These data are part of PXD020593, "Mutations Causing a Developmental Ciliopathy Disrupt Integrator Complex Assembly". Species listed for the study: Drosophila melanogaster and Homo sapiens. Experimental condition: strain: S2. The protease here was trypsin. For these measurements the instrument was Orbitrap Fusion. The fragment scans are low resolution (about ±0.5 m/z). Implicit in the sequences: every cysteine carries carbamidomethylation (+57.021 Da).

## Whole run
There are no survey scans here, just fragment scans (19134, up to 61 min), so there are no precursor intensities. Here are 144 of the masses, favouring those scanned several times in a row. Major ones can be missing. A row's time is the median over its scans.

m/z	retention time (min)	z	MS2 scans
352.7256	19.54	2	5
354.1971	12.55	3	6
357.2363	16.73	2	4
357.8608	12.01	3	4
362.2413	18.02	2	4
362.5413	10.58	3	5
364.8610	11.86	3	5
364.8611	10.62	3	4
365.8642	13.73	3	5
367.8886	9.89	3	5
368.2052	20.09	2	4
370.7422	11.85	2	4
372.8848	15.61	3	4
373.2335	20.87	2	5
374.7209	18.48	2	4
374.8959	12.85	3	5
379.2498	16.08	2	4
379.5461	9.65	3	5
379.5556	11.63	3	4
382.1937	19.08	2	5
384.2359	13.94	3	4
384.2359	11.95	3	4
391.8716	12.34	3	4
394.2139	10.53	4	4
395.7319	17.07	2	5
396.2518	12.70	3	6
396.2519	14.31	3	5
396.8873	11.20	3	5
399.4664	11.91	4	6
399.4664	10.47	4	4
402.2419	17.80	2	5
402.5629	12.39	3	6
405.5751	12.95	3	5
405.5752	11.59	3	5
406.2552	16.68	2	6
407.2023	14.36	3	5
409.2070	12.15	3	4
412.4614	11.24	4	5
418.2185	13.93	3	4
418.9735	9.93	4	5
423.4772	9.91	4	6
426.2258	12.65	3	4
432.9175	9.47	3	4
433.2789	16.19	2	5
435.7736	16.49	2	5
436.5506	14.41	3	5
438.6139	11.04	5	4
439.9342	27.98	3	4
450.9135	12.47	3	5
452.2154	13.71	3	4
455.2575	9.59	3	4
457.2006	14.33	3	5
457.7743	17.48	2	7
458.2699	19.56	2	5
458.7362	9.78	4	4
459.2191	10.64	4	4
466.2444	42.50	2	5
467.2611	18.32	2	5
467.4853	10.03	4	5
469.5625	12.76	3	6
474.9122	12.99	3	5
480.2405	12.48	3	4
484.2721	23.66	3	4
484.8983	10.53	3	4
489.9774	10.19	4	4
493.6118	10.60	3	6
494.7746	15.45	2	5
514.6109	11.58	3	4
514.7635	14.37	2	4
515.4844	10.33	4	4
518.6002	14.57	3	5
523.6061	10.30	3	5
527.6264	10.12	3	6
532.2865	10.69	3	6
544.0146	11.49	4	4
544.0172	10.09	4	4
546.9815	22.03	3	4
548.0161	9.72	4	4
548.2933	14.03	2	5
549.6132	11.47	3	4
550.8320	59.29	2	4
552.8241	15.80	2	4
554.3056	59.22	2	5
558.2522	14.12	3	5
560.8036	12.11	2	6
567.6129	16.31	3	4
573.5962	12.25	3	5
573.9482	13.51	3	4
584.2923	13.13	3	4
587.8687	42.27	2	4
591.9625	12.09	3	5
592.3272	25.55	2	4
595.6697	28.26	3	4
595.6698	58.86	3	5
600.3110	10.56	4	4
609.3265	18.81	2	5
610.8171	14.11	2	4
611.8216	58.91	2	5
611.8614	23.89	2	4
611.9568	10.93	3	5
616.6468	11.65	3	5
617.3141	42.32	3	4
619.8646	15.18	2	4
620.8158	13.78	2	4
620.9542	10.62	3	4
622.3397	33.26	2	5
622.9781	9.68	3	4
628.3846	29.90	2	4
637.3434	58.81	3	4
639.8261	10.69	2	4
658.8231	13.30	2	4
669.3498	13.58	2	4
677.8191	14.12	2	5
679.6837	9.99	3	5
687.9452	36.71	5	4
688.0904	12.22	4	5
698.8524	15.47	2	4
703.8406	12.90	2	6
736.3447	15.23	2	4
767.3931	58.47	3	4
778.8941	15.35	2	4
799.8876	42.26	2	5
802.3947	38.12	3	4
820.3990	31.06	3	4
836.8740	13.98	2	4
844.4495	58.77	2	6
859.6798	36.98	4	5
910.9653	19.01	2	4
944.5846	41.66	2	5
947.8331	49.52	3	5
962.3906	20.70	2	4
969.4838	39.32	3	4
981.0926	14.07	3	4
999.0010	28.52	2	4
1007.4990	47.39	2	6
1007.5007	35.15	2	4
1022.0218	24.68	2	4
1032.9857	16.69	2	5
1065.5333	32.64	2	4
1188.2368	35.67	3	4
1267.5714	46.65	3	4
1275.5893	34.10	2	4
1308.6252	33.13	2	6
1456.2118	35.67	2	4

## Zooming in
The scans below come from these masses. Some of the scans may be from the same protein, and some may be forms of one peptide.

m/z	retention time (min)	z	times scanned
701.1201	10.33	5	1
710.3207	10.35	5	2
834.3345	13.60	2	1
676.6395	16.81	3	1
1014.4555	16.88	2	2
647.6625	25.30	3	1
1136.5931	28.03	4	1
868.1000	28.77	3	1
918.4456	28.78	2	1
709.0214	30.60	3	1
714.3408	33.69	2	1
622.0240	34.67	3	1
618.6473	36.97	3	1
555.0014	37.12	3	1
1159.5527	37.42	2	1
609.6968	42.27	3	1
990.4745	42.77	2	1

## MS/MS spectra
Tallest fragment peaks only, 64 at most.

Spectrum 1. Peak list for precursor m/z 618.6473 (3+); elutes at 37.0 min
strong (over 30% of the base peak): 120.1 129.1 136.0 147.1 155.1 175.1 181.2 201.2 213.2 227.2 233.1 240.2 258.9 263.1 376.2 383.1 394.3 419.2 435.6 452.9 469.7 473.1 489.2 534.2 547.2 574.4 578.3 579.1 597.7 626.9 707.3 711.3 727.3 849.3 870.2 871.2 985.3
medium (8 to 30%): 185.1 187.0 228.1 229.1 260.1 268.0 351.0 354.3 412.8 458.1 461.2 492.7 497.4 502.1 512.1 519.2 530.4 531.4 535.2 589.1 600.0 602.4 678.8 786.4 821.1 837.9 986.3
Assignment: LFDIIPGLDYCQIMR
Assignment confidence: 0.99
Other contenders: none found
From: RE70333p (cg1316, Q9VZE4)
What each peak is: 175.1 -> y1, 419.2 -> y3, 547.2 -> y4, 707.3 -> y5, 354.3 -> y5^2, 870.2 -> y6, 985.3 -> y7, 578.3 -> y9^2, 626.9 -> y10^2, 376.2 -> b3, 489.2 -> b4, 602.4 -> b5, 492.7 -> b9^2, 574.4 -> b10^2, 233.1 -> a2, 461.2 -> a4, 435.6 -> b8^2 or y6^2, 120.1 -> F immonium, 136.0 -> Y immonium, 871.2 -> y6+i, 986.3 -> y7+i

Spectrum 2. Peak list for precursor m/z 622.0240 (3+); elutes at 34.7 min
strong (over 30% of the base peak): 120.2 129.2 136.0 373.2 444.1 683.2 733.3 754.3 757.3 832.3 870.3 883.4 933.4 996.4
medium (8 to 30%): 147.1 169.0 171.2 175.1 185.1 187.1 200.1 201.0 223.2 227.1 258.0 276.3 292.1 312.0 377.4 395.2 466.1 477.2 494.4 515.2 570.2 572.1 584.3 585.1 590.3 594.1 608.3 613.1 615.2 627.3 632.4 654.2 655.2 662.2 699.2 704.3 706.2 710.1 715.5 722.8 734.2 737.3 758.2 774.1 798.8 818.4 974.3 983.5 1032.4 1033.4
Assignment: LLHLLLDDVVAFAAPEK
Assignment confidence: 0.99
Other contenders: none found
From: Fanconi anemia group I protein homolog (Fanci, A1Z7L1)
What each peak is: 147.1 -> y1, 373.2 -> y3, 187.1 -> y3^2, 444.1 -> y4, 515.2 -> y5, 662.2 -> y6, 733.3 -> y7, 832.3 -> y8, 466.1 -> y9^2, 227.1 -> b2, 477.2 -> b4, 590.3 -> b5, 818.4 -> b7, 933.4 -> b8, 1032.4 -> b9, 737.3 -> b14-H2O^2, 258.0 -> y2-H2O or y5^2, 734.2 -> y7+i, 1033.4 -> b9+i

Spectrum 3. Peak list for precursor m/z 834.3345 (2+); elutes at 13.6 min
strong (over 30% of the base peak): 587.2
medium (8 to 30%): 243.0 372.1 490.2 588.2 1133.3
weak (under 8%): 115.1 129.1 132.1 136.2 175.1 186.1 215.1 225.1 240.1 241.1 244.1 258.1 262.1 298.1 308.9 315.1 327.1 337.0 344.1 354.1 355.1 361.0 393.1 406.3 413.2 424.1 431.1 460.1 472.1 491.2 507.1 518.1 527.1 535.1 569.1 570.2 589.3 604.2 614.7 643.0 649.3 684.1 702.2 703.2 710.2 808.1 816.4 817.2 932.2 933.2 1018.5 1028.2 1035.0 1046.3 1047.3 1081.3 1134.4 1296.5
Assignment: GGQEYSNDDDPPMSR
Assignment confidence: 0.99
Other contenders: none found
From: RE70333p (cg1316, Q9VZE4)
What each peak is: 175.1 -> y1, 262.1 -> y2, 490.2 -> y4, 587.2 -> y5, 702.2 -> y6, 817.2 -> y7, 932.2 -> y8, 1046.3 -> y9, 1133.3 -> y10, 1296.5 -> y11, 115.1 -> b2, 243.0 -> b3, 372.1 -> b4, 535.1 -> b5, 569.1 -> y5-H2O, 570.2 -> y5-NH3, 684.1 -> y6-H2O, 354.1 -> b4-H2O, 355.1 -> b4-NH3, 518.1 -> b5-NH3, 215.1 -> a3, 344.1 -> a4, 507.1 -> a5, 491.2 -> y4+i, 588.2 -> y5+i, 703.2 -> y6+i, 933.2 -> y8+i, 1047.3 -> y9+i, 1134.4 -> y10+i

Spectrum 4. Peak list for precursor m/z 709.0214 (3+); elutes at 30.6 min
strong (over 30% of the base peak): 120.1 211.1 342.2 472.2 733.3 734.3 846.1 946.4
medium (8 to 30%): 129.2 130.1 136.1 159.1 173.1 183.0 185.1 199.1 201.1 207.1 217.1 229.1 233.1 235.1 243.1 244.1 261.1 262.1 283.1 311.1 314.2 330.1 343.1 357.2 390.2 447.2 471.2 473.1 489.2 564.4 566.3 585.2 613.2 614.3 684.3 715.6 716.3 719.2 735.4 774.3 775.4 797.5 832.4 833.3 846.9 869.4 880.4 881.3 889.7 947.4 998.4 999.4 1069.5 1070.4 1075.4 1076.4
Assignment: EAFSPYGEIEDIWVVKDK
Assignment confidence: 0.99
Other contenders: none found
From: RE70333p (cg1316, Q9VZE4)
What each peak is: 262.1 -> y2, 390.2 -> y3, 489.2 -> y4, 774.3 -> y6, 566.3 -> y9^2, 716.3 -> y12^2, 797.5 -> y13^2, 846.1 -> y14^2, 889.7 -> y15^2, 998.4 -> y17^2, 201.1 -> b2, 129.2 -> y1-H2O, 244.1 -> y2-H2O, 869.4 -> y7-H2O, 183.0 -> b2-H2O, 330.1 -> b3-H2O, 173.1 -> a2, 120.1 -> F immonium, 136.1 -> Y immonium, 159.1 -> W immonium, 775.4 -> y6+i

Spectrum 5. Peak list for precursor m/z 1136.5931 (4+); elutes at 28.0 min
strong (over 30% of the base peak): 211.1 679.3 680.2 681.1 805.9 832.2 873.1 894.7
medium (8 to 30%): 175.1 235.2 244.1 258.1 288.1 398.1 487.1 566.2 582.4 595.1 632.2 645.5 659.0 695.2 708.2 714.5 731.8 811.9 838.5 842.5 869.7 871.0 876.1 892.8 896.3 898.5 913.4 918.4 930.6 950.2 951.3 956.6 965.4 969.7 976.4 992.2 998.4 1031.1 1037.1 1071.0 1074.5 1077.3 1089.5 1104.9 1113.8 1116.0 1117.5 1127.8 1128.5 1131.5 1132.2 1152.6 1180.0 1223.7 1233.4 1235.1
Assignment: no reliable match

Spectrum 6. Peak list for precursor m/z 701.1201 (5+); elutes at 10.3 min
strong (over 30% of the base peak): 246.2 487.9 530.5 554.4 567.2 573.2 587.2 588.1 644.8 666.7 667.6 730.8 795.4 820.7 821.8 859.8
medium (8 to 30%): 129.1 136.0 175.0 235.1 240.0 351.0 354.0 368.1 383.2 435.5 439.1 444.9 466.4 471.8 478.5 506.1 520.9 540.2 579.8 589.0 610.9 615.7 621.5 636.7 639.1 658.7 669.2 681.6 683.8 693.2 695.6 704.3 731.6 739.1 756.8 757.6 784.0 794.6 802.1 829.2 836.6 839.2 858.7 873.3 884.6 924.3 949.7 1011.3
Assignment: SSAHQQPHPHPQQQQQQQINYGDHDPEDAR
Assignment confidence: 0.99
Other contenders: none found
From: non-specific serine/threonine protein kinase (Hipk, A0A6M3Q6U2)
What each peak is: 246.2 -> y2, 587.2 -> y5, 839.2 -> y7, 1011.3 -> y9, 644.8 -> y11^2, 681.6 -> y17^3, 383.2 -> b4, 639.1 -> b6, 873.3 -> b8, 554.4 -> b10^2, 666.7 -> b12^2, 730.8 -> b13^2, 858.7 -> b15^2, 573.2 -> b15^3, 175.0 -> y1 or b2, 136.0 -> Y immonium

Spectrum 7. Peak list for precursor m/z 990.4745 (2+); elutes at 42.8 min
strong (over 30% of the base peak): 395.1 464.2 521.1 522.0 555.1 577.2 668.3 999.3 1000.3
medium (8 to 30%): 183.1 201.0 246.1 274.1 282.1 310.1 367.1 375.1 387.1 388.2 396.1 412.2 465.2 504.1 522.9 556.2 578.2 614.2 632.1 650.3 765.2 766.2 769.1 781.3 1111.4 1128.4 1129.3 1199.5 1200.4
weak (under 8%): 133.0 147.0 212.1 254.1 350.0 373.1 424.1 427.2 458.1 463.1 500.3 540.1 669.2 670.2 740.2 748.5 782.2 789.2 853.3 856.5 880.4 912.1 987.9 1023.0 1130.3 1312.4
Assignment: [Gln->pyro-Glu]-QAVLCILAESFDEPNYK
Assignment confidence: 0.99
Other contenders: none found
From: Small ribosomal subunit protein eS12 (RpS12, P80455)
What each peak is: 147.0 -> y1, 310.1 -> y2, 424.1 -> y3, 521.1 -> y4, 765.2 -> y6, 999.3 -> y8, 500.3 -> y8^2, 1128.4 -> y9, 1199.5 -> y10, 183.1 -> b2, 282.1 -> b3, 395.1 -> b4, 555.1 -> b5, 668.3 -> b6, 781.3 -> b7, 504.1 -> y4-NH3, 1111.4 -> y9-NH3, 254.1 -> a3, 367.1 -> a4, 650.3 -> b6-H2O or y5, 396.1 -> b4+i, 522.0 -> y4+i, 556.2 -> b5+i, 669.2 -> b6+i, 782.2 -> b7+i

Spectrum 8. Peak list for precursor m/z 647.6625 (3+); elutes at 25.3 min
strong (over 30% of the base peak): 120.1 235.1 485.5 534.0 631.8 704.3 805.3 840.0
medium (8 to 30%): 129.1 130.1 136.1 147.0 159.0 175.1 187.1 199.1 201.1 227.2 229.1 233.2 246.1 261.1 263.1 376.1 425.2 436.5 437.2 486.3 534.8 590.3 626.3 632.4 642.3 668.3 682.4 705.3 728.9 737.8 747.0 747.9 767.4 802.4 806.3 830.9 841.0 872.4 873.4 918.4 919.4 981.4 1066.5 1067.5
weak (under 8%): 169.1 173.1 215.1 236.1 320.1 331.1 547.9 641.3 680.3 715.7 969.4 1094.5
Assignment: DFGEETPALDVVKDHLR
Assignment confidence: 0.99
Other contenders: none found
From: Small ribosomal subunit protein eS12 (RpS12, P80455)
What each peak is: 175.1 -> y1, 425.2 -> y3, 668.3 -> y5, 767.4 -> y6, 981.4 -> y8, 1094.5 -> y9, 547.9 -> y9^2, 631.8 -> y11^2, 682.4 -> y12^2, 747.0 -> y13^2, 840.0 -> y15^2, 263.1 -> b2, 320.1 -> b3, 235.1 -> a2, 120.1 -> F immonium

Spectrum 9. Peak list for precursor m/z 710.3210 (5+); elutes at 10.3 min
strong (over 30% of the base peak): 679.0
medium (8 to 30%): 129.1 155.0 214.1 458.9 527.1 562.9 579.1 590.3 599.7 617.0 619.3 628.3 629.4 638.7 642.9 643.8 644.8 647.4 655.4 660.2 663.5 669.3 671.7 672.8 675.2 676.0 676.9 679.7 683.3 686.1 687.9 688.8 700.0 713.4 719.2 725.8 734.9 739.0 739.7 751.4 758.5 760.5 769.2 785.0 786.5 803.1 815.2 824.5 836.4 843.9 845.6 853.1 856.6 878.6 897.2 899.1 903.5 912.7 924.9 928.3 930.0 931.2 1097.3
Assignment: GTPGSGSSQSNGHNSGAN[Deamidated]GSTGSSVHLAGAGAHPSNTNK
Assignment confidence: 0.40
Other contenders: GTPGSGSSQSN[Deamidated]GHNSGANGSTGSSVHLAGAGAHPSNTNK (0.35); GTPGSGSSQSNGHN[Deamidated]SGANGSTGSSVHLAGAGAHPSNTNK (0.05)
From: RH61522p (EG:115C2.8, Q8MRZ9), if the peptide is right
What each peak is for the leading candidate: 660.2 -> y6, 824.5 -> y17^2, 853.1 -> y18^2, 903.5 -> y19^2, 1097.3 -> y24^2

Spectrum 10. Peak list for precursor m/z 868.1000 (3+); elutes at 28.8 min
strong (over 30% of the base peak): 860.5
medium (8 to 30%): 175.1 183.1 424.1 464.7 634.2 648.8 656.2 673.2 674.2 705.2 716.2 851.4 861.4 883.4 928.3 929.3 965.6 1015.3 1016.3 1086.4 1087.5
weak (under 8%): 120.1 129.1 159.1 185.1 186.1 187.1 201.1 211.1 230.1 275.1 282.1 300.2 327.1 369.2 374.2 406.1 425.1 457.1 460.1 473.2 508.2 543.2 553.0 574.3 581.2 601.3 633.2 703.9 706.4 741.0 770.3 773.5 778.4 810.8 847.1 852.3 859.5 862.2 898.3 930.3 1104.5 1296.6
Assignment: DAICNVPLPPTQPLASPDDQVAQR
Assignment confidence: 0.99
Other contenders: none found
From: RE70333p (cg1316, Q9VZE4)
What each peak is: 175.1 -> y1, 374.2 -> y3, 473.2 -> y4, 601.3 -> y5, 716.2 -> y6, 928.3 -> y8, 464.7 -> y8^2, 1015.3 -> y9, 508.2 -> y9^2, 1086.4 -> y10, 1296.6 -> y12, 648.8 -> y12^2, 860.5 -> y16^2, 965.6 -> y18^2, 300.2 -> b3, 460.1 -> b4, 574.3 -> b5, 673.2 -> b6, 770.3 -> b7, 883.4 -> b8, 851.4 -> y16-H2O^2, 282.1 -> b3-H2O, 656.2 -> b6-NH3, 159.1 -> a2, 674.2 -> b6+i, 929.3 -> y8+i, 1016.3 -> y9+i, 1087.5 -> y10+i

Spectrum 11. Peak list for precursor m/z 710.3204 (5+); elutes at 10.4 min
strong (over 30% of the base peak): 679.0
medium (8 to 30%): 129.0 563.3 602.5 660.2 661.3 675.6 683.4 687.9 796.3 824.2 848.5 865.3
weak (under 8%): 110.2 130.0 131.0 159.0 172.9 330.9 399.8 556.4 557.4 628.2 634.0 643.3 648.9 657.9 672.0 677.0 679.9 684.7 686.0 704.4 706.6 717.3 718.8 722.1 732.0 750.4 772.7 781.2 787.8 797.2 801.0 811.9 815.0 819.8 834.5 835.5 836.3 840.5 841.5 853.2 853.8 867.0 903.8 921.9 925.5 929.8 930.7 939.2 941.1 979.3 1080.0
Assignment: GTPGSGSSQSNGHNSGAN[Deamidated]GSTGSSVHLAGAGAHPSNTNK
Assignment confidence: 0.40
Other contenders: GTPGSGSSQSN[Deamidated]GHNSGANGSTGSSVHLAGAGAHPSNTNK (0.35); GTPGSGSSQSNGHN[Deamidated]SGANGSTGSSVHLAGAGAHPSNTNK (0.05)
From: RH61522p (EG:115C2.8, Q8MRZ9), if the peptide is right
What each peak is for the leading candidate: 563.3 -> y5, 660.2 -> y6, 925.5 -> y9, 687.9 -> y14^2, 159.0 -> b2, 129.0 -> y1-H2O, 643.3 -> y6-NH3

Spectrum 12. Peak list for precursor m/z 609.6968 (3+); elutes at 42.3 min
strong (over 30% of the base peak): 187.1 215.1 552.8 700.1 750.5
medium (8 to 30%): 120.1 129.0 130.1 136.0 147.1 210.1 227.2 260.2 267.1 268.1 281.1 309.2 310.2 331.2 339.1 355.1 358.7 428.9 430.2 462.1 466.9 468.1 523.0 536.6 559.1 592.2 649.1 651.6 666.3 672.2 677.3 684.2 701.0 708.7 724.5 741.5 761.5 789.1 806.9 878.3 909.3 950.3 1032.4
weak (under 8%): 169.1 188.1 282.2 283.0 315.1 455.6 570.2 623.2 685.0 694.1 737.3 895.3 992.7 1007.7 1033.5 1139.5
Assignment: DVITPGLVHLVFYLLK
Assignment confidence: 0.99
Other contenders: none found
From: Fanconi anemia group I protein homolog (Fanci, A1Z7L1)
What each peak is: 147.1 -> y1, 260.2 -> y2, 895.3 -> y7, 623.2 -> y10^2, 651.6 -> y11^2, 700.1 -> y12^2, 750.5 -> y13^2, 806.9 -> y14^2, 215.1 -> b2, 466.9 -> b9^2, 129.0 -> y1-H2O, 130.1 -> y1-NH3, 666.3 -> y5-NH3, 187.1 -> a2, 120.1 -> F immonium, 136.0 -> Y immonium

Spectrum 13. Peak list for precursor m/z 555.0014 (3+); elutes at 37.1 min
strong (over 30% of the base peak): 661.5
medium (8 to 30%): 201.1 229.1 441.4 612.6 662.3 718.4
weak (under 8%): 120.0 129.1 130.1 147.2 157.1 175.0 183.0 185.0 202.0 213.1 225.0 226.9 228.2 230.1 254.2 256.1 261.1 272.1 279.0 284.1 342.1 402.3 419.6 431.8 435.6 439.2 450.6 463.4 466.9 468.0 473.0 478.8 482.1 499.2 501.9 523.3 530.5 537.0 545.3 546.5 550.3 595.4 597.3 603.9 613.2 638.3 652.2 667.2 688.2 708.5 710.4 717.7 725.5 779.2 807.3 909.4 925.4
Assignment: DLLPDALSLLLARPR
Assignment confidence: 0.99
Other contenders: none found
From: Fanconi anemia group I protein homolog (Fanci, A1Z7L1)
What each peak is: 175.0 -> y1, 272.1 -> y2, 725.5 -> y6, 463.4 -> y8^2, 661.5 -> y12^2, 441.4 -> y12^3, 718.4 -> y13^2, 229.1 -> b2, 342.1 -> b3, 157.1 -> y1-H2O, 595.4 -> y5-NH3, 708.5 -> y6-NH3, 201.1 -> a2, 612.6 -> y5 or y11^2

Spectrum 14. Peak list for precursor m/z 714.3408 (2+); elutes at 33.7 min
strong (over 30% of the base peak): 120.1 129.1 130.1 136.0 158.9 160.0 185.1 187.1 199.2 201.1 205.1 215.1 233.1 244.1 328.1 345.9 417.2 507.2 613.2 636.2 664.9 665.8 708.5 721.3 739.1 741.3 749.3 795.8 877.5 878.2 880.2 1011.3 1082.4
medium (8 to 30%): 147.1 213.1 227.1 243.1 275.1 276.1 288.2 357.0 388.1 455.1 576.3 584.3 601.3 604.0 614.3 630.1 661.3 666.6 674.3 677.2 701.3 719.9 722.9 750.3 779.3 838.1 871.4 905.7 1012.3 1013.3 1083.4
Assignment: MTIAMMIETMAGK
Assignment confidence: 0.99
Other contenders: none found
From: DNA-directed RNA polymerase I subunit RPA2 (Polr1B, P20028)
What each peak is: 147.1 -> y1, 275.1 -> y3, 507.2 -> y5, 636.2 -> y6, 749.3 -> y7, 880.2 -> y8, 1011.3 -> y9, 1082.4 -> y10, 233.1 -> b2, 345.9 -> b3, 417.2 -> b4, 388.1 -> y4-H2O, 328.1 -> b3-H2O, 205.1 -> a2, 1012.3 -> y9+i, 1083.4 -> y10+i

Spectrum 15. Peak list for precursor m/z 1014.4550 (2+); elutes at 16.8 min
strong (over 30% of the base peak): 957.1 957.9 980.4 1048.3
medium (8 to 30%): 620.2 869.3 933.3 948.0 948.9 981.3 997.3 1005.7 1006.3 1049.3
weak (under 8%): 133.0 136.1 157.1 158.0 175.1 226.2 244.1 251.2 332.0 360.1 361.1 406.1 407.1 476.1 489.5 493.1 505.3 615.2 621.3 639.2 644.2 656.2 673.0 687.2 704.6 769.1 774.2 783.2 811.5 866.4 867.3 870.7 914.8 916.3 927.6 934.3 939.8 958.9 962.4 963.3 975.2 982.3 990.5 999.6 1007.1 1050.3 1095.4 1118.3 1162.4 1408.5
Assignment: DQYGRPSEDNPLYSSSGR
Assignment confidence: 0.99
Other contenders: none found
From: RE70333p (cg1316, Q9VZE4)
What each peak is: 175.1 -> y1, 406.1 -> y4, 493.1 -> y5, 656.2 -> y6, 866.4 -> y8, 980.4 -> y9, 1095.4 -> y10, 1408.5 -> y13, 811.5 -> y15^2, 957.1 -> y17^2, 244.1 -> b2, 407.1 -> b3, 620.2 -> b5, 933.3 -> b8, 1048.3 -> b9, 1162.4 -> b10, 157.1 -> y1-H2O, 476.1 -> y5-NH3, 639.2 -> y6-NH3, 962.4 -> y9-H2O, 963.3 -> y9-NH3, 948.0 -> y17-H2O^2, 916.3 -> b8-NH3, 1005.7 -> precursor-H2O^2, 1006.3 -> precursor-NH3^2, 136.1 -> Y immonium, 621.3 -> b5+i, 867.3 -> y8+i, 934.3 -> b8+i, 981.3 -> y9+i, 1049.3 -> b9+i

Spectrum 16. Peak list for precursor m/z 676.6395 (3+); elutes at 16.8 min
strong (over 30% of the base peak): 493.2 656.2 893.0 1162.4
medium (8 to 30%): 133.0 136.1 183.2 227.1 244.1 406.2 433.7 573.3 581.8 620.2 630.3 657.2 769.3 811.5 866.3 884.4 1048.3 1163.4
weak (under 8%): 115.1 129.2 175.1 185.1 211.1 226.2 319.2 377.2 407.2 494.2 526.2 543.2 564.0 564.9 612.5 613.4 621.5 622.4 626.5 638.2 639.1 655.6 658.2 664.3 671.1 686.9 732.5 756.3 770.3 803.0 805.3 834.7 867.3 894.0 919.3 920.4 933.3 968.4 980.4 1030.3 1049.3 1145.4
The same neutral mass as scan 15, in a different charge state and at about the same time. Shared peaks include that scan's b10, y1, y4, y5, y6, y8, y9 and y15^2.
Assignment: DQYGRPSEDNPLYSSSGR
Assignment confidence: 0.99
Other contenders: none found
From: RE70333p (cg1316, Q9VZE4)
What each peak is: 175.1 -> y1, 319.2 -> y3, 406.2 -> y4, 493.2 -> y5, 656.2 -> y6, 769.3 -> y7, 866.3 -> y8, 433.7 -> y8^2, 980.4 -> y9, 811.5 -> y15^2, 893.0 -> y16^2, 244.1 -> b2, 620.2 -> b5, 933.3 -> b8, 1048.3 -> b9, 1162.4 -> b10, 581.8 -> b10^2, 630.3 -> b11^2, 686.9 -> b12^2, 227.1 -> b2-NH3, 1145.4 -> b10-NH3, 136.1 -> Y immonium, 494.2 -> y5+i, 657.2 -> y6+i, 770.3 -> y7+i, 867.3 -> y8+i, 1049.3 -> b9+i, 1163.4 -> b10+i

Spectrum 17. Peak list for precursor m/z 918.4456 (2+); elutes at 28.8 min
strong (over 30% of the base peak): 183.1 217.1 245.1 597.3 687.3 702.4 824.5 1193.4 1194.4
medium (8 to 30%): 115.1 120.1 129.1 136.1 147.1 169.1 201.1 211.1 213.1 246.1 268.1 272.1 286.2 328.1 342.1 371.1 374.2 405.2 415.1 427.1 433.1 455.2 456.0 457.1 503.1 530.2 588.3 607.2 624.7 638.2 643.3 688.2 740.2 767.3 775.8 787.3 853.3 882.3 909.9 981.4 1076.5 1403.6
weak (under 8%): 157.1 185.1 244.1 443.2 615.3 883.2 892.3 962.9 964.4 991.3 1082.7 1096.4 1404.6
Assignment: STPFPLPDVDEYTAQR
Assignment confidence: 0.99
Other contenders: none found
From: RH61522p (EG:115C2.8, Q8MRZ9)
What each peak is: 374.2 -> y3, 638.2 -> y5, 767.3 -> y6, 882.3 -> y7, 981.4 -> y8, 1096.4 -> y9, 1193.4 -> y10, 597.3 -> y10^2, 1403.6 -> y12, 702.4 -> y12^2, 775.8 -> y13^2, 824.5 -> y14^2, 433.1 -> b4, 530.2 -> b5, 643.3 -> b6, 740.2 -> b7, 157.1 -> y1-H2O, 457.1 -> y4-H2O, 964.4 -> y8-NH3, 588.3 -> y10-H2O^2, 268.1 -> b3-H2O, 415.1 -> b4-H2O, 405.2 -> a4, 615.3 -> a6, 286.2 -> b3 or y2-NH3, 120.1 -> F immonium, 136.1 -> Y immonium, 883.2 -> y7+i, 1194.4 -> y10+i, 1404.6 -> y12+i

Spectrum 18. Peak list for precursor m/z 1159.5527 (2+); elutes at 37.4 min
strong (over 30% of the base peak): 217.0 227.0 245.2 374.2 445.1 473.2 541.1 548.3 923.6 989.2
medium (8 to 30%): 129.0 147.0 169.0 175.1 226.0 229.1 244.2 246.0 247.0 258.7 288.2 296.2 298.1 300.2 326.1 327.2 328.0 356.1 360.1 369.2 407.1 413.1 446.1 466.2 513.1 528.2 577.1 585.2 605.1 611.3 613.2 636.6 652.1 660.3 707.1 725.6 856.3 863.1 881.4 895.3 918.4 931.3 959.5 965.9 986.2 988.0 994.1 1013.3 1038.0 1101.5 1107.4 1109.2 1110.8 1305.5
Assignment: FPEVPEWQPDDDVTDFILR
Assignment confidence: 0.99
Other contenders: none found
From: DNA-directed RNA polymerase I subunit RPA2 (Polr1B, P20028)
What each peak is: 175.1 -> y1, 288.2 -> y2, 548.3 -> y4, 1305.5 -> y11, 923.6 -> y15^2, 245.2 -> b2, 374.2 -> b3, 473.2 -> b4, 1013.3 -> b8, 227.0 -> b2-H2O, 356.1 -> b3-H2O, 217.0 -> a2, 445.1 -> a4

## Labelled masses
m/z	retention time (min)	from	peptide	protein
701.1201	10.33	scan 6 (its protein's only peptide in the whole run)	SSAHQQPHPHPQQQQQQQINYGDHDPEDAR	Hipk (rests on one peptide)
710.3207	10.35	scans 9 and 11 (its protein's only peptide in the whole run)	GTPGSGSSQSNGHNSGAN[Deamidated]GSTGSSVHLAGAGAHPSNTNK (only a guess)	EG:115C2.8, if the peptide is right (rests on one peptide)
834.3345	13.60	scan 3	GGQEYSNDDDPPMSR	RE70333p (Q9VZE4)
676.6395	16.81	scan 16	DQYGRPSEDNPLYSSSGR	RE70333p (Q9VZE4)
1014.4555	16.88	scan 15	DQYGRPSEDNPLYSSSGR	RE70333p (Q9VZE4)
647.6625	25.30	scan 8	DFGEETPALDVVKDHLR	RpS12
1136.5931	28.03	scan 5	no label	-
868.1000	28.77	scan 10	DAICNVPLPPTQPLASPDDQVAQR	RE70333p (Q9VZE4)
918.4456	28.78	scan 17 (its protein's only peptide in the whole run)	STPFPLPDVDEYTAQR	EG:115C2.8 (rests on one peptide)
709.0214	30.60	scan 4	EAFSPYGEIEDIWVVKDK	RE70333p (Q9VZE4)
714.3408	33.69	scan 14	MTIAMMIETMAGK	Polr1B
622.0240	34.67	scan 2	LLHLLLDDVVAFAAPEK	Fanci
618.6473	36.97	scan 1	LFDIIPGLDYCQIMR	RE70333p (Q9VZE4)
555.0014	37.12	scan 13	DLLPDALSLLLARPR	Fanci
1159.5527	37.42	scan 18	FPEVPEWQPDDDVTDFILR	Polr1B
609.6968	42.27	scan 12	DVITPGLVHLVFYLLK	Fanci
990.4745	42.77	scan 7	[Gln->pyro-Glu]-QAVLCILAESFDEPNYK	RpS12

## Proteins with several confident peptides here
- Scans 1, 3, 4, 10, 15 and 16: 5 peptides of RE70333p (cg1316, Q9VZE4). These scans cover residues 15-29, 45-62, 203-220, 285-299 and 360-383 of its 470 residues.
- Scans 2, 12 and 13: 3 peptides of Fanconi anemia group I protein homolog (Fanci, A1Z7L1). These scans cover residues 123-137, 380-395 and 820-836 of its 1481 residues.
- Scans 7 and 8: 2 peptides of Small ribosomal subunit protein eS12 (RpS12, P80455). These scans cover residues 53-69 and 120-136 of its 139 residues.
- Scans 14 and 18: 2 peptides of DNA-directed RNA polymerase I subunit RPA2 (Polr1B, P20028). These scans cover residues 311-329 and 915-927 of its 1129 residues.